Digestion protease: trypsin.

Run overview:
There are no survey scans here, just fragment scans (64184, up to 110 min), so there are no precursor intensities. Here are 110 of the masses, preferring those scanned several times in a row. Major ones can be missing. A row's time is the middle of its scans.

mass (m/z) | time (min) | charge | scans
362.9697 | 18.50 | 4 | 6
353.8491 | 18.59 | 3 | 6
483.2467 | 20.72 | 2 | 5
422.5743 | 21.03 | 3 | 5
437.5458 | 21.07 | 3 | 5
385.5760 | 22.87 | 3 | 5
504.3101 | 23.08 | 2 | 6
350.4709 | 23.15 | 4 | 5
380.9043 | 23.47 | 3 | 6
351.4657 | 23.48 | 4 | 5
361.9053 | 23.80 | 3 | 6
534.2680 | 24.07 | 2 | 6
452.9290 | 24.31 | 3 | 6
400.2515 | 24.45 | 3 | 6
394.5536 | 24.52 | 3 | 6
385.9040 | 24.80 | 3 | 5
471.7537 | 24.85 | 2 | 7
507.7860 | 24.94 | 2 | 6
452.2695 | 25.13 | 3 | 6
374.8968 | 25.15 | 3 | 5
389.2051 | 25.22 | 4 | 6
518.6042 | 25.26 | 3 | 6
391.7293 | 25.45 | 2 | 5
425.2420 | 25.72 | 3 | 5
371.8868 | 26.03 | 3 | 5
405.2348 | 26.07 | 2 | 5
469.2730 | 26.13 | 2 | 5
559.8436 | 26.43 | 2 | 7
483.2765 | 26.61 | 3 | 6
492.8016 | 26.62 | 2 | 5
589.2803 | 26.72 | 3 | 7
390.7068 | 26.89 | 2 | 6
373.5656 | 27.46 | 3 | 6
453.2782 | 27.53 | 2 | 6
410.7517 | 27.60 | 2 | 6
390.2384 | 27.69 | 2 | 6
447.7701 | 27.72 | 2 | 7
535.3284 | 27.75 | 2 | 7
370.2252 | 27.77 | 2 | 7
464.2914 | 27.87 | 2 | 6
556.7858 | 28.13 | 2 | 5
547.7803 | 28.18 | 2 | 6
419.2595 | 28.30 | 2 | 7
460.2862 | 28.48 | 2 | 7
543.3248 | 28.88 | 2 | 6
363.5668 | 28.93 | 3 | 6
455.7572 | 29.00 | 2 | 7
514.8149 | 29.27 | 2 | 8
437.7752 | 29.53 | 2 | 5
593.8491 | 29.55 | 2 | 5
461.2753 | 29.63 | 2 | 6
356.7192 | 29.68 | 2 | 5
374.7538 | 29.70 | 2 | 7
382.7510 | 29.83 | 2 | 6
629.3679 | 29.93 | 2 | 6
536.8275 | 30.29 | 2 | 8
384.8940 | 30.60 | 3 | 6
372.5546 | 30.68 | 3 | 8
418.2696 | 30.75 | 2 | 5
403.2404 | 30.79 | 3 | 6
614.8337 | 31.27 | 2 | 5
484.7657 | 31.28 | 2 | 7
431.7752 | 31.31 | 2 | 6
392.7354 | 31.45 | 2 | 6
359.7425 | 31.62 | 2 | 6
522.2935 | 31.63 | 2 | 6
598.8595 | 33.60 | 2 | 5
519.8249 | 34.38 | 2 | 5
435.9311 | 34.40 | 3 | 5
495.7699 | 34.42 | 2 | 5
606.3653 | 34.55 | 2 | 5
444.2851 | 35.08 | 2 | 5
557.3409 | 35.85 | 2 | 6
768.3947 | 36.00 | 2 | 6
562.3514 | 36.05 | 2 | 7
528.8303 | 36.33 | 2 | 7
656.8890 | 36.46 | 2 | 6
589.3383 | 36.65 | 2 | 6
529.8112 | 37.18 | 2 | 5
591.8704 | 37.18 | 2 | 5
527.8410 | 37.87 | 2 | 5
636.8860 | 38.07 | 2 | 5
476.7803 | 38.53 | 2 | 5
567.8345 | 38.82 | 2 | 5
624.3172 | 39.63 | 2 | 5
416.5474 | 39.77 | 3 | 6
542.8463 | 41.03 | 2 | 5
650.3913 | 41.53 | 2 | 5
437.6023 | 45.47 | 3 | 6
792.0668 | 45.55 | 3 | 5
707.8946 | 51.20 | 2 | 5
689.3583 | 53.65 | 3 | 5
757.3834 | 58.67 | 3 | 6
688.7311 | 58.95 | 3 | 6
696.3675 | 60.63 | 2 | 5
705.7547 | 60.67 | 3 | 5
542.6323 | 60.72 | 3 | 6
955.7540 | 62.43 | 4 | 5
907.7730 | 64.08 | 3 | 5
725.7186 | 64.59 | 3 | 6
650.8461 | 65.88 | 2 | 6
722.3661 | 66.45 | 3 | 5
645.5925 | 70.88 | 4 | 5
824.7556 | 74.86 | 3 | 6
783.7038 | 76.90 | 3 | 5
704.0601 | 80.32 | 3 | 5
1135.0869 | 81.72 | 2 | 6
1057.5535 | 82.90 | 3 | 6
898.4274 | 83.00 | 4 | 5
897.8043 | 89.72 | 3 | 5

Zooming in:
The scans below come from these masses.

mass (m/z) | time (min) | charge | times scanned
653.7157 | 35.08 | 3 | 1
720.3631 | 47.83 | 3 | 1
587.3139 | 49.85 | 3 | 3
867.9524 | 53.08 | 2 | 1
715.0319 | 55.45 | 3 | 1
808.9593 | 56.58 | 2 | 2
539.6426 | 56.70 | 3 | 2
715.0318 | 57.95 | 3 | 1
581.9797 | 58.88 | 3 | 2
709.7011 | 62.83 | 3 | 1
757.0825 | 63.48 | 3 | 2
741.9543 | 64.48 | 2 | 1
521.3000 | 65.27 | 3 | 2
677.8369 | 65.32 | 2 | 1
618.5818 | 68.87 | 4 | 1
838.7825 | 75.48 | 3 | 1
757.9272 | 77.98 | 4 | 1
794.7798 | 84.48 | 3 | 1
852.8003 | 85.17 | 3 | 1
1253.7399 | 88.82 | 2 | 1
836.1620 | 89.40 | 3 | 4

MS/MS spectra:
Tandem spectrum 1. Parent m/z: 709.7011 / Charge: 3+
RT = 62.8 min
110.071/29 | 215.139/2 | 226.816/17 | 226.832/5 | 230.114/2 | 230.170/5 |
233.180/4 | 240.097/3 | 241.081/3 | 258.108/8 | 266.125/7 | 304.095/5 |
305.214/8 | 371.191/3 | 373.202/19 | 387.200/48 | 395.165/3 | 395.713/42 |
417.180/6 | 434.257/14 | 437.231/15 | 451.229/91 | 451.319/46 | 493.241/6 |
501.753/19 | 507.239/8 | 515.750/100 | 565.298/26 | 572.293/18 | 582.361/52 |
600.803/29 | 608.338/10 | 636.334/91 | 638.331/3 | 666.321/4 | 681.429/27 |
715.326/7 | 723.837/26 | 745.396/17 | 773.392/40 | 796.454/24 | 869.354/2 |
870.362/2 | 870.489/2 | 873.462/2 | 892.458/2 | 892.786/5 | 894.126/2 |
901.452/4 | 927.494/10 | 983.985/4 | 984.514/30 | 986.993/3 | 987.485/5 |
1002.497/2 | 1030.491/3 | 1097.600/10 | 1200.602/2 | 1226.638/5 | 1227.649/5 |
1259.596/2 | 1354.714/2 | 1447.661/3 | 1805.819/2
ID: (tmtpro)-EMAHQELGMDVMK(tmtpro) (99%)
Assigned peaks:
110.071/29 immonium H | 215.139/2 ? | 226.816/17 ? | 226.832/5 ? | 230.114/2 internal-QE-CO | 230.170/5 ? |
233.180/4 ? | 240.097/3 internal-QE-H2O | 241.081/3 ? | 258.108/8 internal-QE | 266.125/7 internal-HQ | 304.095/5 internal-GMD |
305.214/8 tag ion | 371.191/3 internal-QEL | 373.202/19 ? | 387.200/48 b_4++ | 395.165/3 internal-HQE | 395.713/42 ? |
417.180/6 internal-LGMD | 434.257/14 b_1 | 437.231/15 ? | 451.229/91 b_5++ | 451.319/46 y_1 | 493.241/6 ? |
501.753/19 ? | 507.239/8 b_6-NH3++ | 515.750/100 b_6++ | 565.298/26 b_2 | 572.293/18 b_7++ | 582.361/52 y_2 |
600.803/29 b_8++ | 608.338/10 a_3 | 636.334/91 b_3 | 638.331/3 ? | 666.321/4 b_9++ | 681.429/27 y_3 |
715.326/7 b_10-NH3++ | 723.837/26 b_10++ | 745.396/17 a_4 | 773.392/40 b_4 | 796.454/24 y_4 | 869.354/2 ? |
870.362/2 ? | 870.489/2 ? | 873.462/2 a_5 | 892.458/2 ? | 892.786/5 ? | 894.126/2 ? |
901.452/4 b_5 | 927.494/10 y_5 | 983.985/4 ? | 984.514/30 y_6 | 986.993/3 ? | 987.485/5 ? |
1002.497/2 a_6 | 1030.491/3 b_6 | 1097.600/10 y_7 | 1200.602/2 b_8 | 1226.638/5 y_8 | 1227.649/5 y_8 iso1 |
1259.596/2 ? | 1354.714/2 ? | 1447.661/3 ? | 1805.819/2 ?

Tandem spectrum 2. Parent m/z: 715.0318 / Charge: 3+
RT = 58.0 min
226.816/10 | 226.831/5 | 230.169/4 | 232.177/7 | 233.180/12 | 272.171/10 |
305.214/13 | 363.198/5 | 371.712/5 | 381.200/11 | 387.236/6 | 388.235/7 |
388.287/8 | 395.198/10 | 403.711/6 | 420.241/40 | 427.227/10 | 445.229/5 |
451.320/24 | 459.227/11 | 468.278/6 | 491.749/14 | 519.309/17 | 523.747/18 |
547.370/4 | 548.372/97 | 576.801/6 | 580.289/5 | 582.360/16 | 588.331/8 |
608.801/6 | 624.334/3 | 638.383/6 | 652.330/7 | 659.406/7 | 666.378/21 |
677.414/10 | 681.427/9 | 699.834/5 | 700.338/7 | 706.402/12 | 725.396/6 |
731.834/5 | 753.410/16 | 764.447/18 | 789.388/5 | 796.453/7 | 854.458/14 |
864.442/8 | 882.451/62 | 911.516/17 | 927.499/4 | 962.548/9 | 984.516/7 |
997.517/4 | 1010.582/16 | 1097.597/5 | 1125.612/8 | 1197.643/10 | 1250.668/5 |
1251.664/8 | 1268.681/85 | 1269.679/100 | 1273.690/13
Relative to scan 1, the neutral mass is about 15.99 Da heavier. Recurring here: that scan's y_1, y_2, y_3, y_4, y_5, y_6 and y_7. Shifted by that mass, divided by the ion's charge: that scan's b_3 to 652.33, b_4 to 789.39, b_4++ to 395.20, b_5++ to 459.23, b_6++ to 523.75.
ID: (tmtpro)-EM(ox)AHQELGMDVMK(tmtpro) (99%)
Assigned peaks:
226.816/10 ? | 226.831/5 ? | 230.169/4 ? | 232.177/7 ? | 233.180/12 ? | 272.171/10 ? |
305.214/13 tag ion | 363.198/5 ? | 371.712/5 ? | 381.200/11 ? | 387.236/6 ? | 388.235/7 ? |
388.287/8 ? | 395.198/10 b_4++ | 403.711/6 ? | 420.241/40 ? | 427.227/10 ? | 445.229/5 ? |
451.320/24 y_1 | 459.227/11 b_5++ | 468.278/6 ? | 491.749/14 ? | 519.309/17 ? | 523.747/18 b_6++ |
547.370/4 ? | 548.372/97 ? | 576.801/6 ? | 580.289/5 b_7++ | 582.360/16 y_2 | 588.331/8 b_3-CH4SO |
608.801/6 b_8++ | 624.334/3 a_3 | 638.383/6 ? | 652.330/7 b_3 | 659.406/7 ? | 666.378/21 ? |
677.414/10 ? | 681.427/9 y_3 | 699.834/5 ? | 700.338/7 ? | 706.402/12 ? | 725.396/6 ? |
731.834/5 b_10++ | 753.410/16 ? | 764.447/18 ? | 789.388/5 b_4 | 796.453/7 y_4 | 854.458/14 ? |
864.442/8 ? | 882.451/62 ? | 911.516/17 ? | 927.499/4 y_5 | 962.548/9 ? | 984.516/7 y_6 |
997.517/4 ? | 1010.582/16 ? | 1097.597/5 y_7 | 1125.612/8 ? | 1197.643/10 ? | 1250.668/5 ? |
1251.664/8 ? | 1268.681/85 ? | 1269.679/100 ? | 1273.690/13 ?
Apparently also in the isolation window: (tmtpro)-DVFSEPK(tmtpro) (2+), giving b_2 519.31, y_2 548.37, b_3 666.38, y_3 677.41, b_4 753.41, y_4 764.45, b_5 882.45, y_5 911.52, y_6 1010.58

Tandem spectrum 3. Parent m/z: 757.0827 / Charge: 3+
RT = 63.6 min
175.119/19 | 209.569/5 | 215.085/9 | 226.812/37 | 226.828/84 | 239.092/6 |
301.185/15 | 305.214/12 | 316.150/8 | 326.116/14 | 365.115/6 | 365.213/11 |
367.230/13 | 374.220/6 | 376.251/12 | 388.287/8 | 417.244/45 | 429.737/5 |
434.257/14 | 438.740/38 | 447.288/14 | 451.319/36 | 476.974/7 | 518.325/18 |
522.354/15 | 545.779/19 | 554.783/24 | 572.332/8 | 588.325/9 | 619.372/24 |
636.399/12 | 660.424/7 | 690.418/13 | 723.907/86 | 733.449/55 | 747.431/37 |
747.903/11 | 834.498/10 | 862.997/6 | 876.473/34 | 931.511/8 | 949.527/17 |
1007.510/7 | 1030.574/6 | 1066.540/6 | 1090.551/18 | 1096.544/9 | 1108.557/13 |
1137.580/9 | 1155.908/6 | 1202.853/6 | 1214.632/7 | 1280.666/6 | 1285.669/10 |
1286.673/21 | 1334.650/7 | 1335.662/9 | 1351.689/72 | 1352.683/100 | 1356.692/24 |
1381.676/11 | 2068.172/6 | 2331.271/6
ID: (tmtpro)-AAATQEMTLVDTPNAK(tmtpro) (99%)
Assigned peaks:
175.119/19 ? | 209.569/5 ? | 215.085/9 ? | 226.812/37 ? | 226.828/84 ? | 239.092/6 ? |
301.185/15 ? | 305.214/12 tag ion | 316.150/8 internal-VDT | 326.116/14 ? | 365.115/6 ? | 365.213/11 ? |
367.230/13 y_4++ | 374.220/6 ? | 376.251/12 b_1 | 388.287/8 ? | 417.244/45 ? | 429.737/5 ? |
434.257/14 ? | 438.740/38 ? | 447.288/14 b_2 | 451.319/36 y_1 | 476.974/7 ? | 518.325/18 b_3 |
522.354/15 y_2 | 545.779/19 ? | 554.783/24 ? | 572.332/8 y_8-H2O++ | 588.325/9 ? | 619.372/24 b_4 |
636.399/12 y_3 | 660.424/7 ? | 690.418/13 ? | 723.907/86 ? | 733.449/55 y_4 | 747.431/37 b_5 |
747.903/11 ? | 834.498/10 y_5 | 862.997/6 ? | 876.473/34 b_6 | 931.511/8 y_6-H2O | 949.527/17 y_6 |
1007.510/7 b_7 | 1030.574/6 y_7-H2O | 1066.540/6 ? | 1090.551/18 b_8-H2O | 1096.544/9 ? | 1108.557/13 b_8 |
1137.580/9 ? | 1155.908/6 ? | 1202.853/6 ? | 1214.632/7 ? | 1280.666/6 ? | 1285.669/10 ? |
1286.673/21 ? | 1334.650/7 ? | 1335.662/9 ? | 1351.689/72 ? | 1352.683/100 ? | 1356.692/24 ? |
1381.676/11 ? | 2068.172/6 ? | 2331.271/6 ?

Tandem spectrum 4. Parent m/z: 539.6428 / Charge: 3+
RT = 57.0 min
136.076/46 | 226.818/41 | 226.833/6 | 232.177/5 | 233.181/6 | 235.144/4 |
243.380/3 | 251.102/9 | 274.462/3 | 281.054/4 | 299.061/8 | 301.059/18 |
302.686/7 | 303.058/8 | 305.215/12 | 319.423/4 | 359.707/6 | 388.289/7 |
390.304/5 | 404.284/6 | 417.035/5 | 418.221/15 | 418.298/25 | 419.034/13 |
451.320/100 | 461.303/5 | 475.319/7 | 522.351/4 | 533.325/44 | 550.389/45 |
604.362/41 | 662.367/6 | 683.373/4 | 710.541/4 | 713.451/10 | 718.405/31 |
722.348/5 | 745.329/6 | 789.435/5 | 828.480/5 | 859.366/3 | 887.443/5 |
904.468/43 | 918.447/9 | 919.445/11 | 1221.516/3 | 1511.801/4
ID: (tmtpro)-IDANADYVK(tmtpro) (99%)
Assigned peaks:
136.076/46 immonium Y | 226.818/41 ? | 226.833/6 ? | 232.177/5 ? | 233.181/6 ? | 235.144/4 ? |
243.380/3 ? | 251.102/9 ? | 274.462/3 ? | 281.054/4 ? | 299.061/8 ? | 301.059/18 ? |
302.686/7 ? | 303.058/8 ? | 305.215/12 tag ion | 319.423/4 ? | 359.707/6 ? | 388.289/7 ? |
390.304/5 a_1 | 404.284/6 ? | 417.035/5 ? | 418.221/15 ? | 418.298/25 b_1 | 419.034/13 ? |
451.320/100 y_1 | 461.303/5 ? | 475.319/7 ? | 522.351/4 ? | 533.325/44 b_2 | 550.389/45 y_2 |
604.362/41 b_3 | 662.367/6 ? | 683.373/4 ? | 710.541/4 ? | 713.451/10 y_3 | 718.405/31 b_4 |
722.348/5 ? | 745.329/6 ? | 789.435/5 b_5 | 828.480/5 y_4 | 859.366/3 ? | 887.443/5 b_6-NH3 |
904.468/43 b_6 | 918.447/9 ? | 919.445/11 ? | 1221.516/3 ? | 1511.801/4 ?

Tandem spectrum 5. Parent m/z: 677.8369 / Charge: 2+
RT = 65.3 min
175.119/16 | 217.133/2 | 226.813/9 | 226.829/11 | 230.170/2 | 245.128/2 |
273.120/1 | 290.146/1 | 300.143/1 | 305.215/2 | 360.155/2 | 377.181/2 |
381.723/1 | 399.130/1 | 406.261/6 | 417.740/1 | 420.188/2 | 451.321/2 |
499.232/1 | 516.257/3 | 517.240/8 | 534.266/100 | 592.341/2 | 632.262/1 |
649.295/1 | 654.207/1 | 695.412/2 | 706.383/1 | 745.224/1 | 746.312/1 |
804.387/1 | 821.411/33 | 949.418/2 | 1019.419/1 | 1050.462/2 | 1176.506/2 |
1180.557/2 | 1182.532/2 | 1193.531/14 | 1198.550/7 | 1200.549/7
ID: (tmtpro)-TWNDPFDR (99%)
Assigned peaks:
175.119/16 y_1 | 217.133/2 internal-PF-CO | 226.813/9 ? | 226.829/11 ? | 230.170/2 ? | 245.128/2 internal-PF |
273.120/1 y_2-NH3 | 290.146/1 y_2 | 300.143/1 ? | 305.215/2 tag ion | 360.155/2 internal-DPF | 377.181/2 ? |
381.723/1 ? | 399.130/1 ? | 406.261/6 b_1 | 417.740/1 ? | 420.188/2 y_3-NH3 | 451.321/2 ? |
499.232/1 ? | 516.257/3 y_4-H2O | 517.240/8 y_4-NH3 | 534.266/100 y_4 | 592.341/2 b_2 | 632.262/1 y_5-NH3 |
649.295/1 y_5 | 654.207/1 ? | 695.412/2 ? | 706.383/1 b_3 | 745.224/1 ? | 746.312/1 y_6-NH3 |
804.387/1 b_4-NH3 | 821.411/33 b_4 | 949.418/2 y_7 | 1019.419/1 ? | 1050.462/2 ? | 1176.506/2 ? |
1180.557/2 b_7 | 1182.532/2 ? | 1193.531/14 ? | 1198.550/7 ? | 1200.549/7 ?

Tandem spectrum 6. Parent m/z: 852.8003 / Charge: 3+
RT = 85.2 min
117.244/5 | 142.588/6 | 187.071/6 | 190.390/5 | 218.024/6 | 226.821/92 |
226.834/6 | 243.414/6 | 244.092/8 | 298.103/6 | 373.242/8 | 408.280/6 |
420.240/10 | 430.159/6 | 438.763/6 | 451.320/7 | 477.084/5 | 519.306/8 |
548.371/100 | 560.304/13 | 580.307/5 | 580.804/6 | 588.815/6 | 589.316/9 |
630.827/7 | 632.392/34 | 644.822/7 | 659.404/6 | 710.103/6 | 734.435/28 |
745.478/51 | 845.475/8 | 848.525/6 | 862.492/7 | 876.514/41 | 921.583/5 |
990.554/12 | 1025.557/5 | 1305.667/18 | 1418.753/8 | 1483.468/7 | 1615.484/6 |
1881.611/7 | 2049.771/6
ID: (tmtpro)-DVLLMNEGELLYQGEPK(tmtpro) (99%)
Assigned peaks:
117.244/5 ? | 142.588/6 ? | 187.071/6 internal-EG | 190.390/5 ? | 218.024/6 ? | 226.821/92 ? |
226.834/6 ? | 243.414/6 ? | 244.092/8 internal-NE | 298.103/6 ? | 373.242/8 ? | 408.280/6 ? |
420.240/10 b_1 | 430.159/6 internal-NEGE | 438.763/6 ? | 451.320/7 y_1 | 477.084/5 ? | 519.306/8 b_2 |
548.371/100 y_2 | 560.304/13 ? | 580.307/5 ? | 580.804/6 ? | 588.815/6 ? | 589.316/9 ? |
630.827/7 ? | 632.392/34 b_3 | 644.822/7 ? | 659.404/6 y_3-H2O | 710.103/6 ? | 734.435/28 y_4 |
745.478/51 b_4 | 845.475/8 y_5-NH3 | 848.525/6 a_5 | 862.492/7 y_5 | 876.514/41 b_5 | 921.583/5 ? |
990.554/12 b_6 | 1025.557/5 y_6 | 1305.667/18 b_9 | 1418.753/8 b_10 | 1483.468/7 ? | 1615.484/6 ? |
1881.611/7 ? | 2049.771/6 ?

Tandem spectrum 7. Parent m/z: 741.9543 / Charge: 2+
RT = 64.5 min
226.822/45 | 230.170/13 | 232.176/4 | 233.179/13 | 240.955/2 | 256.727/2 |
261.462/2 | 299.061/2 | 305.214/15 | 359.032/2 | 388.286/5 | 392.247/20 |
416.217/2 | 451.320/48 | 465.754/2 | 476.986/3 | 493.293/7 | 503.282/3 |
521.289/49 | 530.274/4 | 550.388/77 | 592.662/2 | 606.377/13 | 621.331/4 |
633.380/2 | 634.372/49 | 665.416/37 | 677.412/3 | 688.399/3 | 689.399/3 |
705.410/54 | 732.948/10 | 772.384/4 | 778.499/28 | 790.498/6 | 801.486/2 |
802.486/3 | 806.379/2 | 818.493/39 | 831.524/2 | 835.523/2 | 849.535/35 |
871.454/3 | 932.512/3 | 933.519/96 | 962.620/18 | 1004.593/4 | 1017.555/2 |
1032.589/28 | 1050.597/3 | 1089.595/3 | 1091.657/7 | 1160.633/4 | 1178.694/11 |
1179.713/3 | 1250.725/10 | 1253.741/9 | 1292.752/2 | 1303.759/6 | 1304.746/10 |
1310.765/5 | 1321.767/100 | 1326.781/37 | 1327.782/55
ID: (tmtpro)-SEIALDVK(tmtpro) (99%)
Assigned peaks:
226.822/45 ? | 230.170/13 ? | 232.176/4 ? | 233.179/13 ? | 240.955/2 ? | 256.727/2 ? |
261.462/2 ? | 299.061/2 ? | 305.214/15 tag ion | 359.032/2 ? | 388.286/5 ? | 392.247/20 b_1 |
416.217/2 ? | 451.320/48 y_1 | 465.754/2 ? | 476.986/3 ? | 493.293/7 a_2 | 503.282/3 b_2-H2O |
521.289/49 b_2 | 530.274/4 ? | 550.388/77 y_2 | 592.662/2 ? | 606.377/13 a_3 | 621.331/4 ? |
633.380/2 ? | 634.372/49 b_3 | 665.416/37 y_3 | 677.412/3 a_4 | 688.399/3 ? | 689.399/3 ? |
705.410/54 b_4 | 732.948/10 parent-H2O++ | 772.384/4 ? | 778.499/28 y_4 | 790.498/6 a_5 | 801.486/2 ? |
802.486/3 ? | 806.379/2 ? | 818.493/39 b_5 | 831.524/2 y_5-H2O | 835.523/2 ? | 849.535/35 y_5 |
871.454/3 ? | 932.512/3 ? | 933.519/96 b_6 | 962.620/18 y_6 | 1004.593/4 a_7 | 1017.555/2 ? |
1032.589/28 b_7 | 1050.597/3 ? | 1089.595/3 ? | 1091.657/7 y_7 | 1160.633/4 ? | 1178.694/11 ? |
1179.713/3 ? | 1250.725/10 ? | 1253.741/9 ? | 1292.752/2 ? | 1303.759/6 ? | 1304.746/10 ? |
1310.765/5 ? | 1321.767/100 ? | 1326.781/37 ? | 1327.782/55 ?

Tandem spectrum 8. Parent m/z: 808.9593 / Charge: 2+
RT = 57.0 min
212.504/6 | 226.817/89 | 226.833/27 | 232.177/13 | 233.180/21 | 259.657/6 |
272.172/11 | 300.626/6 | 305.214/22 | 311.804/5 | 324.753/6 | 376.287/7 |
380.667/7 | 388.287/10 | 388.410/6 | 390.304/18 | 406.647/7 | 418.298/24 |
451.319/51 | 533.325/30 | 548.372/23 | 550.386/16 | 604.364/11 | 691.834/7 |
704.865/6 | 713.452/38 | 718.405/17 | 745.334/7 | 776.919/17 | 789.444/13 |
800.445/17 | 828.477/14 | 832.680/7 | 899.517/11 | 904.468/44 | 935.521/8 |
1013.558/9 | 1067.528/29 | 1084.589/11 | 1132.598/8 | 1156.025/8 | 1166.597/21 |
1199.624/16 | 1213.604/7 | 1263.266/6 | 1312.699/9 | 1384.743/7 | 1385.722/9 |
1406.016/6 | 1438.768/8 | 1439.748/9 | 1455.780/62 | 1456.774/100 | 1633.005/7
The same neutral mass as scan 4, at another charge and at about the same time. Shared peaks include that scan's b_3, b_4, b_5, b_6, y_1, y_2, y_3 and y_4.
ID: (tmtpro)-IDANADYVK(tmtpro) (99%)
Assigned peaks:
212.504/6 ? | 226.817/89 ? | 226.833/27 ? | 232.177/13 ? | 233.180/21 ? | 259.657/6 ? |
272.172/11 ? | 300.626/6 ? | 305.214/22 tag ion | 311.804/5 ? | 324.753/6 ? | 376.287/7 ? |
380.667/7 ? | 388.287/10 ? | 388.410/6 ? | 390.304/18 a_1 | 406.647/7 ? | 418.298/24 b_1 |
451.319/51 y_1 | 533.325/30 b_2 | 548.372/23 ? | 550.386/16 y_2 | 604.364/11 b_3 | 691.834/7 ? |
704.865/6 ? | 713.452/38 y_3 | 718.405/17 b_4 | 745.334/7 ? | 776.919/17 ? | 789.444/13 b_5 |
800.445/17 parent-NH3++ | 828.477/14 y_4 | 832.680/7 ? | 899.517/11 y_5 | 904.468/44 b_6 | 935.521/8 ? |
1013.558/9 y_6 | 1067.528/29 b_7 | 1084.589/11 y_7 | 1132.598/8 ? | 1156.025/8 ? | 1166.597/21 b_8 |
1199.624/16 y_8 | 1213.604/7 ? | 1263.266/6 ? | 1312.699/9 ? | 1384.743/7 ? | 1385.722/9 ? |
1406.016/6 ? | 1438.768/8 ? | 1439.748/9 ? | 1455.780/62 ? | 1456.774/100 ? | 1633.005/7 ?

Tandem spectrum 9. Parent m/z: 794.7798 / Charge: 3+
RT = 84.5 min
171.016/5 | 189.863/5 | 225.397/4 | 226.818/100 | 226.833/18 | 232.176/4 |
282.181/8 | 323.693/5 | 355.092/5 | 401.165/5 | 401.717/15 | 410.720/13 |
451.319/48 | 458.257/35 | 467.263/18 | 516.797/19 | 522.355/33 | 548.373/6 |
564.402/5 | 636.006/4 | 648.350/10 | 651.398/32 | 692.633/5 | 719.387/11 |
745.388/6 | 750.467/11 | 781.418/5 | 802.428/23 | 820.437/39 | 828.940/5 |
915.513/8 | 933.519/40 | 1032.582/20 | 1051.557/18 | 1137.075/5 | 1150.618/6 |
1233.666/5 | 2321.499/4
ID: (tmtpro)-VEDATLVLSVGDEVEAK(tmtpro) (99%)
Assigned peaks:
171.016/5 ? | 189.863/5 ? | 225.397/4 ? | 226.818/100 ? | 226.833/18 ? | 232.176/4 ? |
282.181/8 ? | 323.693/5 ? | 355.092/5 ? | 401.165/5 internal-VGDE | 401.717/15 ? | 410.720/13 ? |
451.319/48 y_1 | 458.257/35 ? | 467.263/18 ? | 516.797/19 ? | 522.355/33 y_2 | 548.373/6 ? |
564.402/5 ? | 636.006/4 ? | 648.350/10 b_3 | 651.398/32 y_3 | 692.633/5 ? | 719.387/11 b_4 |
745.388/6 ? | 750.467/11 y_4 | 781.418/5 ? | 802.428/23 b_5-H2O | 820.437/39 b_5 | 828.940/5 ? |
915.513/8 b_6-H2O | 933.519/40 b_6 | 1032.582/20 b_7 | 1051.557/18 y_7 | 1137.075/5 ? | 1150.618/6 y_8 |
1233.666/5 ? | 2321.499/4 ?

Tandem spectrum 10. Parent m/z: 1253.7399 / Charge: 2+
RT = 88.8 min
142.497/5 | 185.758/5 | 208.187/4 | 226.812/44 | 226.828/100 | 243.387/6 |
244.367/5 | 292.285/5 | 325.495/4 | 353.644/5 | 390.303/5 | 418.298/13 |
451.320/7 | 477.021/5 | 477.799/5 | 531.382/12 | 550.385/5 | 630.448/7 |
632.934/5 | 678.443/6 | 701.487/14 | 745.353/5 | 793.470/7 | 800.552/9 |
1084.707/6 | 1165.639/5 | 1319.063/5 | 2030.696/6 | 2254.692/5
ID: (tmtpro)-ILVAVGNISGIASVDDQVK(tmtpro) (99%)
Assigned peaks:
142.497/5 ? | 185.758/5 ? | 208.187/4 ? | 226.812/44 ? | 226.828/100 ? | 243.387/6 ? |
244.367/5 ? | 292.285/5 ? | 325.495/4 ? | 353.644/5 ? | 390.303/5 a_1 | 418.298/13 b_1 |
451.320/7 y_1 | 477.021/5 ? | 477.799/5 ? | 531.382/12 b_2 | 550.385/5 y_2 | 630.448/7 b_3 |
632.934/5 ? | 678.443/6 y_3 | 701.487/14 b_4 | 745.353/5 ? | 793.470/7 y_4 | 800.552/9 b_5 |
1084.707/6 b_8 | 1165.639/5 y_8 | 1319.063/5 ? | 2030.696/6 ? | 2254.692/5 ?

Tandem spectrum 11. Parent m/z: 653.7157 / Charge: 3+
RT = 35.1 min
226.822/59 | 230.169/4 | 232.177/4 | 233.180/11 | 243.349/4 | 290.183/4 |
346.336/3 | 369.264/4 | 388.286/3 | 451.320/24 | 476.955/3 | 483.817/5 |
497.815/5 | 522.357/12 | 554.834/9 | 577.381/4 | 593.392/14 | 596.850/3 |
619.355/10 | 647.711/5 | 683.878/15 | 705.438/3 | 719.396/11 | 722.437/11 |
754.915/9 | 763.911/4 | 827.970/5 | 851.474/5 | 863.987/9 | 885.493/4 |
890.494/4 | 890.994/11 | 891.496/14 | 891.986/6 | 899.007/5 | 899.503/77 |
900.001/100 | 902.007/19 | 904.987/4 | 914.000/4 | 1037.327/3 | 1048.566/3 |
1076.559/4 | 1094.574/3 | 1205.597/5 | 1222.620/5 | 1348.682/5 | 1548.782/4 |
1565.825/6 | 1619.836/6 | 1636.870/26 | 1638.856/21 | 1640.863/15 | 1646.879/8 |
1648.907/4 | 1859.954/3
ID: (tmtpro)-K(tmtpro)QQ(deam)NEEAAK(tmtpro) (85%); else (tmtpro)-K(tmtpro)Q(deam)QNEEAAK(tmtpro) (5%); else (tmtpro)-K(tmtpro)QQN(deam)EEAAK(tmtpro) (5%)
Positional isomers that this scan does not fully resolve.
Assigned peaks for the leading candidate:
226.822/59 ? | 230.169/4 ? | 232.177/4 ? | 233.180/11 ? | 243.349/4 ? | 290.183/4 ? |
346.336/3 ? | 369.264/4 b_1++ | 388.286/3 ? | 451.320/24 y_1 | 476.955/3 ? | 483.817/5 ? |
497.815/5 b_3++ | 522.357/12 y_2 | 554.834/9 b_4++ | 577.381/4 ? | 593.392/14 y_3 | 596.850/3 ? |
619.355/10 b_5++ | 647.711/5 parent-H2O+++ | 683.878/15 b_6++ | 705.438/3 ? | 719.396/11 b_7++ | 722.437/11 y_4 |
754.915/9 b_8++ | 763.911/4 ? | 827.970/5 ? | 851.474/5 y_5 | 863.987/9 ? | 885.493/4 ? |
890.494/4 ? | 890.994/11 ? | 891.496/14 ? | 891.986/6 ? | 899.007/5 ? | 899.503/77 ? |
900.001/100 ? | 902.007/19 ? | 904.987/4 ? | 914.000/4 ? | 1037.327/3 ? | 1048.566/3 ? |
1076.559/4 y_7-H2O | 1094.574/3 y_7 | 1205.597/5 y_8-NH3 | 1222.620/5 y_8 | 1348.682/5 ? | 1548.782/4 ? |
1565.825/6 ? | 1619.836/6 ? | 1636.870/26 ? | 1638.856/21 ? | 1640.863/15 ? | 1646.879/8 ? |
1648.907/4 ? | 1859.954/3 ?

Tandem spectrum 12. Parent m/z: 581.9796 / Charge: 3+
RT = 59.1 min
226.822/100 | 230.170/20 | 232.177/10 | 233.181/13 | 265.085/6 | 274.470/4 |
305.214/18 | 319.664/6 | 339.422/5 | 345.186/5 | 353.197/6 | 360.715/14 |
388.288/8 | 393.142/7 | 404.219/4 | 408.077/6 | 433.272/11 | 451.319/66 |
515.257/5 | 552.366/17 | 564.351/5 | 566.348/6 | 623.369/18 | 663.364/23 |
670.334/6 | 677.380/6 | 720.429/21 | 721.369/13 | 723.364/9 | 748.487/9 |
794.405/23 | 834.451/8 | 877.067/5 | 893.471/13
ID: (tmtpro)-AGTEMVMPGDK(tmtpro) (99%)
Assigned peaks:
226.822/100 ? | 230.170/20 ? | 232.177/10 ? | 233.181/13 ? | 265.085/6 ? | 274.470/4 ? |
305.214/18 tag ion | 319.664/6 ? | 339.422/5 ? | 345.186/5 ? | 353.197/6 ? | 360.715/14 y_4++ |
388.288/8 ? | 393.142/7 ? | 404.219/4 ? | 408.077/6 ? | 433.272/11 b_2 | 451.319/66 y_1 |
515.257/5 ? | 552.366/17 ? | 564.351/5 ? | 566.348/6 y_2 | 623.369/18 y_3 | 663.364/23 b_4 |
670.334/6 ? | 677.380/6 ? | 720.429/21 y_4 | 721.369/13 ? | 723.364/9 ? | 748.487/9 ? |
794.405/23 b_5 | 834.451/8 ? | 877.067/5 ? | 893.471/13 b_6

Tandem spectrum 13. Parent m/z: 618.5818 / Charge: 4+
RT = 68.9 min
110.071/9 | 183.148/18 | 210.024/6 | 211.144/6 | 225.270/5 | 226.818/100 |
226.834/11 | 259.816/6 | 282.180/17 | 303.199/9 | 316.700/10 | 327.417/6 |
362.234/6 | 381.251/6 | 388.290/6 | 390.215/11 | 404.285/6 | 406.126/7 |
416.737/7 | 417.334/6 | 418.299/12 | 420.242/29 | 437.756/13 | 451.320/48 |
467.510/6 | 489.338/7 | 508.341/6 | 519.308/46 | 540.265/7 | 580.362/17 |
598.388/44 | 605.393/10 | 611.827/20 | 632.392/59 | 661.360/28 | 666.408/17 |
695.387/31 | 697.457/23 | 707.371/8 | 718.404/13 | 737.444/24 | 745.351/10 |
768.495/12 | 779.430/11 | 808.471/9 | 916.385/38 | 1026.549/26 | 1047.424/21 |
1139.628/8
ID: (tmtpro)-DVLM(ox)EEIVANYHANTK(tmtpro) (99%)
Assigned peaks:
110.071/9 immonium H | 183.148/18 ? | 210.024/6 ? | 211.144/6 ? | 225.270/5 ? | 226.818/100 ? |
226.834/11 ? | 259.816/6 ? | 282.180/17 ? | 303.199/9 ? | 316.700/10 ? | 327.417/6 ? |
362.234/6 ? | 381.251/6 ? | 388.290/6 ? | 390.215/11 ? | 404.285/6 ? | 406.126/7 internal-M(ox)EE |
416.737/7 ? | 417.334/6 ? | 418.299/12 ? | 420.242/29 b_1 | 437.756/13 y_5++ | 451.320/48 y_1 |
467.510/6 ? | 489.338/7 ? | 508.341/6 ? | 519.308/46 b_2 | 540.265/7 ? | 580.362/17 ? |
598.388/44 ? | 605.393/10 ? | 611.827/20 y_8++ | 632.392/59 b_3 | 661.360/28 y_9++ | 666.408/17 y_3 |
695.387/31 ? | 697.457/23 ? | 707.371/8 ? | 718.404/13 ? | 737.444/24 y_4 | 745.351/10 ? |
768.495/12 ? | 779.430/11 b_4 | 808.471/9 ? | 916.385/38 ? | 1026.549/26 y_15++ | 1047.424/21 ? |
1139.628/8 ?

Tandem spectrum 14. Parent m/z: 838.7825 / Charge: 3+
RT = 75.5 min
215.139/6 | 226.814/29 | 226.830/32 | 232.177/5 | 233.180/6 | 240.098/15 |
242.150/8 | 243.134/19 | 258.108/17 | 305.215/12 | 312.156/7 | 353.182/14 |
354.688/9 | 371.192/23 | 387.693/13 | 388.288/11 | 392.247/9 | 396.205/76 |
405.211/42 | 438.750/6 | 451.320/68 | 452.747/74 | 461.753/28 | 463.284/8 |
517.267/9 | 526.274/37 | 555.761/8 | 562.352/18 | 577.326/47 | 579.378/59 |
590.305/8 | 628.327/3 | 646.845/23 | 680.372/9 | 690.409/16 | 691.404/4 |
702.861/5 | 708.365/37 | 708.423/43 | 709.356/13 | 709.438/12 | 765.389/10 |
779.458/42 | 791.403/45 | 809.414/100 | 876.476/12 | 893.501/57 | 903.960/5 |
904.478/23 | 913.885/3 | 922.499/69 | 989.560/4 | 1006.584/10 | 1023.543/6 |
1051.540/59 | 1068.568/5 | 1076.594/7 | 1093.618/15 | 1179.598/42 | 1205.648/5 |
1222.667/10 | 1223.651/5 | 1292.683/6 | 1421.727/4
ID: (tmtpro)-SANMTLEQLESLNAEQK(tmtpro) (99%)
Assigned peaks:
215.139/6 internal-TL | 226.814/29 ? | 226.830/32 ? | 232.177/5 ? | 233.180/6 ? | 240.098/15 internal-EQ-H2O |
242.150/8 internal-QL | 243.134/19 internal-LE | 258.108/17 internal-EQ | 305.215/12 tag ion | 312.156/7 ? | 353.182/14 internal-LEQ-H2O |
354.688/9 ? | 371.192/23 internal-LEQ | 387.693/13 ? | 388.288/11 ? | 392.247/9 b_1 | 396.205/76 ? |
405.211/42 ? | 438.750/6 ? | 451.320/68 y_1 | 452.747/74 ? | 461.753/28 ? | 463.284/8 b_2 |
517.267/9 ? | 526.274/37 ? | 555.761/8 ? | 562.352/18 y_2-NH3 | 577.326/47 b_3 | 579.378/59 y_2 |
590.305/8 ? | 628.327/3 ? | 646.845/23 ? | 680.372/9 a_4 | 690.409/16 y_3-H2O | 691.404/4 ? |
702.861/5 ? | 708.365/37 b_4 | 708.423/43 y_3 | 709.356/13 ? | 709.438/12 ? | 765.389/10 ? |
779.458/42 y_4 | 791.403/45 b_5-H2O | 809.414/100 b_5 | 876.476/12 y_5-NH3 | 893.501/57 y_5 | 903.960/5 ? |
904.478/23 ? | 913.885/3 ? | 922.499/69 b_6 | 989.560/4 y_6-NH3 | 1006.584/10 y_6 | 1023.543/6 a_7 |
1051.540/59 b_7 | 1068.568/5 ? | 1076.594/7 y_7-NH3 | 1093.618/15 y_7 | 1179.598/42 b_8 | 1205.648/5 ? |
1222.667/10 y_8 | 1223.651/5 ? | 1292.683/6 b_9 | 1421.727/4 b_10

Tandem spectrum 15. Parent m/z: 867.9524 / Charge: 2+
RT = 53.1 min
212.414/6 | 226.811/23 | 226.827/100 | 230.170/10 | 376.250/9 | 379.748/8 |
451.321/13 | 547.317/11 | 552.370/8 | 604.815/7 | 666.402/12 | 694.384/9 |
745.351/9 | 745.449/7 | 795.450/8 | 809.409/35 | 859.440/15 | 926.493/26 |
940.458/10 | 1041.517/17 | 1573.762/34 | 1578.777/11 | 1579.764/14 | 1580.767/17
ID: (tmtpro)-AGNFN(deam)MENTK(tmtpro) (99%)
Assigned peaks:
212.414/6 ? | 226.811/23 ? | 226.827/100 ? | 230.170/10 ? | 376.250/9 b_1 | 379.748/8 ? |
451.321/13 y_1 | 547.317/11 b_3 | 552.370/8 y_2 | 604.815/7 ? | 666.402/12 y_3 | 694.384/9 b_4 |
745.351/9 ? | 745.449/7 ? | 795.450/8 y_4 | 809.409/35 b_5 | 859.440/15 parent-NH3++ | 926.493/26 y_5 |
940.458/10 b_6 | 1041.517/17 y_6 | 1573.762/34 ? | 1578.777/11 ? | 1579.764/14 ? | 1580.767/17 ?

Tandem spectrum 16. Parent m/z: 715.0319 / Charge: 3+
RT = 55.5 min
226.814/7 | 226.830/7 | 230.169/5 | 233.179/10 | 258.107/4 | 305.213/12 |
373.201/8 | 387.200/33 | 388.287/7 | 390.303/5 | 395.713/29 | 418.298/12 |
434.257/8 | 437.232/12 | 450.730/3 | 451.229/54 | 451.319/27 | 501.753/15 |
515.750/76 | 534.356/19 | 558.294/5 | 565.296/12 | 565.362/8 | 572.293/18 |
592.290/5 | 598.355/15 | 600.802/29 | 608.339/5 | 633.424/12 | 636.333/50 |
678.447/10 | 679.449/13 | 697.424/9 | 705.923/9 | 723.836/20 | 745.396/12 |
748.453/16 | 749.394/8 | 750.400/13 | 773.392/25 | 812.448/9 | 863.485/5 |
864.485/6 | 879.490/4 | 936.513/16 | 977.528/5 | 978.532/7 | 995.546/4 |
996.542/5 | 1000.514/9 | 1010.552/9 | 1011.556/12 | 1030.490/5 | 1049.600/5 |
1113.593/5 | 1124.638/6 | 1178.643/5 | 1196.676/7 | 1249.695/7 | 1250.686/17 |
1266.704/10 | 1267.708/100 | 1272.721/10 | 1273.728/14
Against scan 1, this peptide measures about 15.99 Da heavier. The peaks in common include that scan's b_4++, b_5++, b_6, b_6++, b_7++, b_8++, b_10++ and y_1. Shifted by that mass: that scan's y_2 to 598.36, y_3 to 697.42, y_4 to 812.45, y_6 to 1000.51, y_7 to 1113.59.
ID: (tmtpro)-EMAHQELGMDVM(ox)K(tmtpro) (99%)
Assigned peaks:
226.814/7 ? | 226.830/7 ? | 230.169/5 ? | 233.179/10 ? | 258.107/4 internal-QE | 305.213/12 tag ion |
373.201/8 ? | 387.200/33 b_4++ | 388.287/7 ? | 390.303/5 ? | 395.713/29 ? | 418.298/12 ? |
434.257/8 b_1 | 437.232/12 ? | 450.730/3 ? | 451.229/54 b_5++ | 451.319/27 y_1 | 501.753/15 ? |
515.750/76 b_6++ | 534.356/19 y_2-CH4SO | 558.294/5 ? | 565.296/12 b_2 | 565.362/8 ? | 572.293/18 b_7++ |
592.290/5 b_8-NH3++ | 598.355/15 y_2 | 600.802/29 b_8++ | 608.339/5 a_3 | 633.424/12 y_3-CH4SO | 636.333/50 b_3 |
678.447/10 ? | 679.449/13 ? | 697.424/9 y_3 | 705.923/9 ? | 723.836/20 b_10++ | 745.396/12 a_4 |
748.453/16 y_4-CH4SO | 749.394/8 ? | 750.400/13 ? | 773.392/25 b_4 | 812.448/9 y_4 | 863.485/5 ? |
864.485/6 ? | 879.490/4 y_5-CH4SO | 936.513/16 y_6-CH4SO | 977.528/5 ? | 978.532/7 ? | 995.546/4 ? |
996.542/5 ? | 1000.514/9 y_6 | 1010.552/9 ? | 1011.556/12 ? | 1030.490/5 b_6 | 1049.600/5 y_7-CH4SO |
1113.593/5 y_7 | 1124.638/6 ? | 1178.643/5 y_8-CH4SO | 1196.676/7 ? | 1249.695/7 ? | 1250.686/17 ? |
1266.704/10 ? | 1267.708/100 ? | 1272.721/10 ? | 1273.728/14 ?

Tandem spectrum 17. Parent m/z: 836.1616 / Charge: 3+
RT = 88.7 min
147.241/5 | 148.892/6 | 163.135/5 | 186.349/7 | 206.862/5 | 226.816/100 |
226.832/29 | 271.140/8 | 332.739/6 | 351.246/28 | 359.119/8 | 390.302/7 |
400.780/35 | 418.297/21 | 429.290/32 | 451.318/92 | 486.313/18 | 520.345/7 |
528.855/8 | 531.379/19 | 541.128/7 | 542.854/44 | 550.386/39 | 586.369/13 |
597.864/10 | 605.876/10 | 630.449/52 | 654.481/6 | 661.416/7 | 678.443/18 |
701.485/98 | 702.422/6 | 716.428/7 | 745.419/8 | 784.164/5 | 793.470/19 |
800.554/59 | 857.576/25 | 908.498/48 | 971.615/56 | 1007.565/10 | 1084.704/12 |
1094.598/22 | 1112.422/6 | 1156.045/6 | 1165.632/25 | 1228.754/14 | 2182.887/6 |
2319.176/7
Same neutral mass as scan 10, at another charge and at about the same time. Recurring here: scan 10's b_4, b_5, b_8, y_1, y_2, y_3, y_4 and y_8.
ID: (tmtpro)-ILVAVGNISGIASVDDQVK(tmtpro) (99%)
Assigned peaks:
147.241/5 ? | 148.892/6 ? | 163.135/5 ? | 186.349/7 ? | 206.862/5 ? | 226.816/100 ? |
226.832/29 ? | 271.140/8 internal-VGN | 332.739/6 ? | 351.246/28 ? | 359.119/8 internal-DDQ | 390.302/7 a_1 |
400.780/35 ? | 418.297/21 b_1 | 429.290/32 ? | 451.318/92 y_1 | 486.313/18 ? | 520.345/7 ? |
528.855/8 ? | 531.379/19 b_2 | 541.128/7 ? | 542.854/44 ? | 550.386/39 y_2 | 586.369/13 ? |
597.864/10 ? | 605.876/10 ? | 630.449/52 b_3 | 654.481/6 ? | 661.416/7 y_3-NH3 | 678.443/18 y_3 |
701.485/98 b_4 | 702.422/6 ? | 716.428/7 ? | 745.419/8 ? | 784.164/5 ? | 793.470/19 y_4 |
800.554/59 b_5 | 857.576/25 b_6 | 908.498/48 y_5 | 971.615/56 b_7 | 1007.565/10 y_6 | 1084.704/12 b_8 |
1094.598/22 y_7 | 1112.422/6 ? | 1156.045/6 ? | 1165.632/25 y_8 | 1228.754/14 b_10 | 2182.887/6 ? |
2319.176/7 ?

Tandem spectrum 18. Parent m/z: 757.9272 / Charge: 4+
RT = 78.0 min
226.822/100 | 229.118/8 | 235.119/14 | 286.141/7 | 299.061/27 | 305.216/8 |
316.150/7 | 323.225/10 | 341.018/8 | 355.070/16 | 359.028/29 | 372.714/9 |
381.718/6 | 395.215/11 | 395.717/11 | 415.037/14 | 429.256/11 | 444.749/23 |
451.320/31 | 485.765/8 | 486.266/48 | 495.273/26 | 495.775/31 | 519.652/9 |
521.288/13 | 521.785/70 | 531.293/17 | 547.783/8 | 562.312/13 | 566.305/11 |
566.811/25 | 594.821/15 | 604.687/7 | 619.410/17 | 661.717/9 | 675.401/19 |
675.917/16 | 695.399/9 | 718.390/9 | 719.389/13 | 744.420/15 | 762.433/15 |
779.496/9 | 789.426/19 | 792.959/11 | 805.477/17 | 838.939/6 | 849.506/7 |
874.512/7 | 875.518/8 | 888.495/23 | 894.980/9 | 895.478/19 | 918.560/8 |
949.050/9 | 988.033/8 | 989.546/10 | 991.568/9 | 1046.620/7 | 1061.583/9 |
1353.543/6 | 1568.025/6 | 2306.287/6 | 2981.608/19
ID: (tmtpro)-AADLSLDAAAQLK(tmtpro)DEESLQK(tmtpro) (90%)
Assigned peaks:
226.822/100 ? | 229.118/8 ? | 235.119/14 ? | 286.141/7 ? | 299.061/27 ? | 305.216/8 tag ion |
316.150/7 ? | 323.225/10 ? | 341.018/8 ? | 355.070/16 ? | 359.028/29 ? | 372.714/9 ? |
381.718/6 ? | 395.215/11 ? | 395.717/11 ? | 415.037/14 ? | 429.256/11 ? | 444.749/23 ? |
451.320/31 y_1 | 485.765/8 ? | 486.266/48 ? | 495.273/26 ? | 495.775/31 ? | 519.652/9 ? |
521.288/13 ? | 521.785/70 ? | 531.293/17 ? | 547.783/8 ? | 562.312/13 b_3 | 566.305/11 ? |
566.811/25 ? | 594.821/15 ? | 604.687/7 ? | 619.410/17 ? | 661.717/9 ? | 675.401/19 b_4 |
675.917/16 ? | 695.399/9 ? | 718.390/9 ? | 719.389/13 ? | 744.420/15 b_5-H2O | 762.433/15 b_5 |
779.496/9 y_4 | 789.426/19 ? | 792.959/11 y_8++ | 805.477/17 ? | 838.939/6 ? | 849.506/7 y_9++ |
874.512/7 ? | 875.518/8 b_6 | 888.495/23 ? | 894.980/9 ? | 895.478/19 ? | 918.560/8 ? |
949.050/9 y_11++ | 988.033/8 ? | 989.546/10 ? | 991.568/9 ? | 1046.620/7 ? | 1061.583/9 b_8 |
1353.543/6 ? | 1568.025/6 ? | 2306.287/6 ? | 2981.608/19 ?

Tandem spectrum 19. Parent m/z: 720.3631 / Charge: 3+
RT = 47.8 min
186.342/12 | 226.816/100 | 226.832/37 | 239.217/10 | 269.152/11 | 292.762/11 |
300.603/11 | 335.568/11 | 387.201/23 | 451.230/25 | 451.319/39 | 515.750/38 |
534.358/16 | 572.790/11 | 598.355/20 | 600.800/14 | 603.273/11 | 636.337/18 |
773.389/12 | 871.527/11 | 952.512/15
Compared with scan 16, the neutral mass is about 15.99 Da heavier. Recurring here: that scan's b_3, b_4, b_4++, b_5++, b_6++, b_8++, y_1 and y_2.
ID: (tmtpro)-EMAHQELGM(ox)DVM(ox)K(tmtpro) (99%)
Assigned peaks:
186.342/12 ? | 226.816/100 ? | 226.832/37 ? | 239.217/10 ? | 269.152/11 ? | 292.762/11 ? |
300.603/11 ? | 335.568/11 ? | 387.201/23 b_4++ | 451.230/25 b_5++ | 451.319/39 y_1 | 515.750/38 b_6++ |
534.358/16 y_2-CH4SO | 572.790/11 ? | 598.355/20 y_2 | 600.800/14 b_8++ | 603.273/11 ? | 636.337/18 b_3 |
773.389/12 b_4 | 871.527/11 ? | 952.512/15 y_6-CH4SO

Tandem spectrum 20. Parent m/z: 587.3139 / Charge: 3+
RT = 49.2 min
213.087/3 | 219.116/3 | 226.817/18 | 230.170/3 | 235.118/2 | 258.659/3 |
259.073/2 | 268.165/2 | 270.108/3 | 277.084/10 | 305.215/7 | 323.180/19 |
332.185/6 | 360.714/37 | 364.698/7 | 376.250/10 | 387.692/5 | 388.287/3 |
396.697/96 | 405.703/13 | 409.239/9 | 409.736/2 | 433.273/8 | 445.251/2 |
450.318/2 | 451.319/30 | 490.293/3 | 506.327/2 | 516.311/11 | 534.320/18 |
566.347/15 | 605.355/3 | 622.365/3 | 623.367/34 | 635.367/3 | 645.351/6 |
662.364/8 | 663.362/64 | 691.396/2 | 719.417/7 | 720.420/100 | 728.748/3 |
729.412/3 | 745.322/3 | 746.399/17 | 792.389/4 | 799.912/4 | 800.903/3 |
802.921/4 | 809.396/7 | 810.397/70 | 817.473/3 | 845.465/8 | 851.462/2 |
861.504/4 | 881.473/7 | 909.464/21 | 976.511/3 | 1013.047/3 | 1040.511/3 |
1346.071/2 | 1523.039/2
Against scan 12, the neutral mass is about 16.00 Da heavier. The peaks in common include scan 12's b_2, b_4, y_1, y_2, y_3, y_4 and y_4++. Moved by the same mass: scan 12's b_5 to 810.40, b_6 to 909.46.
ID: (tmtpro)-AGTEM(ox)VMPGDK(tmtpro) (99%)
Assigned peaks:
213.087/3 ? | 219.116/3 ? | 226.817/18 ? | 230.170/3 ? | 235.118/2 ? | 258.659/3 ? |
259.073/2 internal-EM(ox)-H2O | 268.165/2 ? | 270.108/3 internal-PGD | 277.084/10 internal-EM(ox) | 305.215/7 tag ion | 323.180/19 ? |
332.185/6 ? | 360.714/37 y_4++ | 364.698/7 ? | 376.250/10 b_1 | 387.692/5 ? | 388.287/3 ? |
396.697/96 ? | 405.703/13 ? | 409.239/9 ? | 409.736/2 ? | 433.273/8 b_2 | 445.251/2 ? |
450.318/2 ? | 451.319/30 y_1 | 490.293/3 ? | 506.327/2 a_3 | 516.311/11 b_3-H2O | 534.320/18 b_3 |
566.347/15 y_2 | 605.355/3 y_3-H2O | 622.365/3 ? | 623.367/34 y_3 | 635.367/3 a_4 | 645.351/6 b_4-H2O |
662.364/8 ? | 663.362/64 b_4 | 691.396/2 ? | 719.417/7 ? | 720.420/100 y_4 | 728.748/3 ? |
729.412/3 ? | 745.322/3 ? | 746.399/17 b_5-CH4SO | 792.389/4 b_5-H2O | 799.912/4 ? | 800.903/3 ? |
802.921/4 ? | 809.396/7 ? | 810.397/70 b_5 | 817.473/3 ? | 845.465/8 b_6-CH4SO | 851.462/2 y_5 |
861.504/4 ? | 881.473/7 a_6 | 909.464/21 b_6 | 976.511/3 b_7-CH4SO | 1013.047/3 ? | 1040.511/3 b_7 |
1346.071/2 ? | 1523.039/2 ?

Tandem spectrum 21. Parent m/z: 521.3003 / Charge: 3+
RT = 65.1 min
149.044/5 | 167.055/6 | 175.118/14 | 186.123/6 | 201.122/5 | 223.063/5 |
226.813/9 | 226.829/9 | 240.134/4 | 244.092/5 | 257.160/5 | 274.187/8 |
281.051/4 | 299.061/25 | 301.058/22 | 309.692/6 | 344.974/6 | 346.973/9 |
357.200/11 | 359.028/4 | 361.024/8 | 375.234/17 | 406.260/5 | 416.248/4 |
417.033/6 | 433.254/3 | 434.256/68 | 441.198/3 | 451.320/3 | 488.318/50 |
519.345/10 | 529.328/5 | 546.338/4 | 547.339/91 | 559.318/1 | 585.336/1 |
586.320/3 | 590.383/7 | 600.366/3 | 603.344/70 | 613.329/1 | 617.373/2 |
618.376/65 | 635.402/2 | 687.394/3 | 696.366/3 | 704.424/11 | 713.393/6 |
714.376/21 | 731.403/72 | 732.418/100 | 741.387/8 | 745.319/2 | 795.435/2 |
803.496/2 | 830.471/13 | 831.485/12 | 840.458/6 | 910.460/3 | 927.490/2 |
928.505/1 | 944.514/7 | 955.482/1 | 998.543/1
ID: (tmtpro)-ELANVQDLTVR (99%)
Assigned peaks:
149.044/5 ? | 167.055/6 ? | 175.118/14 y_1 | 186.123/6 ? | 201.122/5 internal-TV | 223.063/5 ? |
226.813/9 ? | 226.829/9 ? | 240.134/4 ? | 244.092/5 internal-QD | 257.160/5 y_2-NH3 | 274.187/8 y_2 |
281.051/4 ? | 299.061/25 ? | 301.058/22 ? | 309.692/6 ? | 344.974/6 ? | 346.973/9 ? |
357.200/11 y_6-H2O++ | 359.028/4 ? | 361.024/8 ? | 375.234/17 y_3 | 406.260/5 a_1 | 416.248/4 ? |
417.033/6 ? | 433.254/3 ? | 434.256/68 b_1 | 441.198/3 ? | 451.320/3 ? | 488.318/50 y_4 |
519.345/10 a_2 | 529.328/5 b_2-H2O | 546.338/4 ? | 547.339/91 b_2 | 559.318/1 ? | 585.336/1 y_5-H2O |
586.320/3 y_5-NH3 | 590.383/7 a_3 | 600.366/3 b_3-H2O | 603.344/70 y_5 | 613.329/1 ? | 617.373/2 ? |
618.376/65 b_3 | 635.402/2 ? | 687.394/3 ? | 696.366/3 ? | 704.424/11 a_4 | 713.393/6 y_6-H2O |
714.376/21 y_6-NH3 | 731.403/72 y_6 | 732.418/100 b_4 | 741.387/8 ? | 745.319/2 ? | 795.435/2 ? |
803.496/2 a_5 | 830.471/13 y_7 | 831.485/12 b_5 | 840.458/6 ? | 910.460/3 ? | 927.490/2 y_8-NH3 |
928.505/1 ? | 944.514/7 y_8 | 955.482/1 ? | 998.543/1 ?

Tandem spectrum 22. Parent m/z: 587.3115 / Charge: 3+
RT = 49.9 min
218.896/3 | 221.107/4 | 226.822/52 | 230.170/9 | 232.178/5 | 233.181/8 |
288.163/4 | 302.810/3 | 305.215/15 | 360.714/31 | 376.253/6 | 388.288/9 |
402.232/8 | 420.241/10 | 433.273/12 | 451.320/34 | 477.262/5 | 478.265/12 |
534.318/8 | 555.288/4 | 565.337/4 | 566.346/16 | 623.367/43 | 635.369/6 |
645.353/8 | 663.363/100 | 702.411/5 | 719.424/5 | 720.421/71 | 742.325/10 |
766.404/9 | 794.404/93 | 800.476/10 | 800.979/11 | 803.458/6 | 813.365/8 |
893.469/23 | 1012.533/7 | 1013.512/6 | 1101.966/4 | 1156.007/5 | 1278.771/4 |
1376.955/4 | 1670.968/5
Same precursor as scan 20. A modification may sit on another residue here, which would move the fragments between the two sites. Shared peaks include scan 20's b_2, b_3, b_4, y_1, y_2, y_3, y_4 and y_4++.
ID: (tmtpro)-AGTEMVM(ox)PGDK(tmtpro) (99%)
Assigned peaks:
218.896/3 ? | 221.107/4 ? | 226.822/52 ? | 230.170/9 ? | 232.178/5 ? | 233.181/8 ? |
288.163/4 ? | 302.810/3 ? | 305.215/15 tag ion | 360.714/31 y_4++ | 376.253/6 b_1 | 388.288/9 ? |
402.232/8 ? | 420.241/10 ? | 433.273/12 b_2 | 451.320/34 y_1 | 477.262/5 ? | 478.265/12 ? |
534.318/8 b_3 | 555.288/4 ? | 565.337/4 ? | 566.346/16 y_2 | 623.367/43 y_3 | 635.369/6 a_4 |
645.353/8 b_4-H2O | 663.363/100 b_4 | 702.411/5 y_4-H2O | 719.424/5 ? | 720.421/71 y_4 | 742.325/10 ? |
766.404/9 a_5 | 794.404/93 b_5 | 800.476/10 ? | 800.979/11 ? | 803.458/6 y_5-CH4SO | 813.365/8 ? |
893.469/23 b_6 | 1012.533/7 ? | 1013.512/6 ? | 1101.966/4 ? | 1156.007/5 ? | 1278.771/4 ? |
1376.955/4 ? | 1670.968/5 ?

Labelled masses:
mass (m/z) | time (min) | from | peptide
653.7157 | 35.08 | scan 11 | (tmtpro)-K(tmtpro)QQ(deam)NEEAAK(tmtpro) (site uncertain)
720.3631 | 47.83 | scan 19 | (tmtpro)-EMAHQELGM(ox)DVM(ox)K(tmtpro)
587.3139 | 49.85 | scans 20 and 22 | (tmtpro)-AGTEM(ox)VMPGDK(tmtpro)
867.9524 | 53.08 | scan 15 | (tmtpro)-AGNFN(deam)MENTK(tmtpro)
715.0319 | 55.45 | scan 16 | (tmtpro)-EMAHQELGMDVM(ox)K(tmtpro)
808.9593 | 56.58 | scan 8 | (tmtpro)-IDANADYVK(tmtpro)
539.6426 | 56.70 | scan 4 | (tmtpro)-IDANADYVK(tmtpro)
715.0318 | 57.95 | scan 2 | (tmtpro)-EM(ox)AHQELGMDVMK(tmtpro)
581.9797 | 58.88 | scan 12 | (tmtpro)-AGTEMVMPGDK(tmtpro)
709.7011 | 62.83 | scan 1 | (tmtpro)-EMAHQELGMDVMK(tmtpro)
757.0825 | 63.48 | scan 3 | (tmtpro)-AAATQEMTLVDTPNAK(tmtpro)
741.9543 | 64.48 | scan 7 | (tmtpro)-SEIALDVK(tmtpro)
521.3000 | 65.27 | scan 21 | (tmtpro)-ELANVQDLTVR
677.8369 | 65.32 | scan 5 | (tmtpro)-TWNDPFDR
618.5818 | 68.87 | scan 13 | (tmtpro)-DVLM(ox)EEIVANYHANTK(tmtpro)
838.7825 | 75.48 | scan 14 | (tmtpro)-SANMTLEQLESLNAEQK(tmtpro)
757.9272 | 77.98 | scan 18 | (tmtpro)-AADLSLDAAAQLK(tmtpro)DEESLQK(tmtpro)
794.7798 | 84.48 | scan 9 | (tmtpro)-VEDATLVLSVGDEVEAK(tmtpro)
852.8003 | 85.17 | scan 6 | (tmtpro)-DVLLMNEGELLYQGEPK(tmtpro)
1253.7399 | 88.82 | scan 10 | (tmtpro)-ILVAVGNISGIASVDDQVK(tmtpro)
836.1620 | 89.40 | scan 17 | (tmtpro)-ILVAVGNISGIASVDDQVK(tmtpro)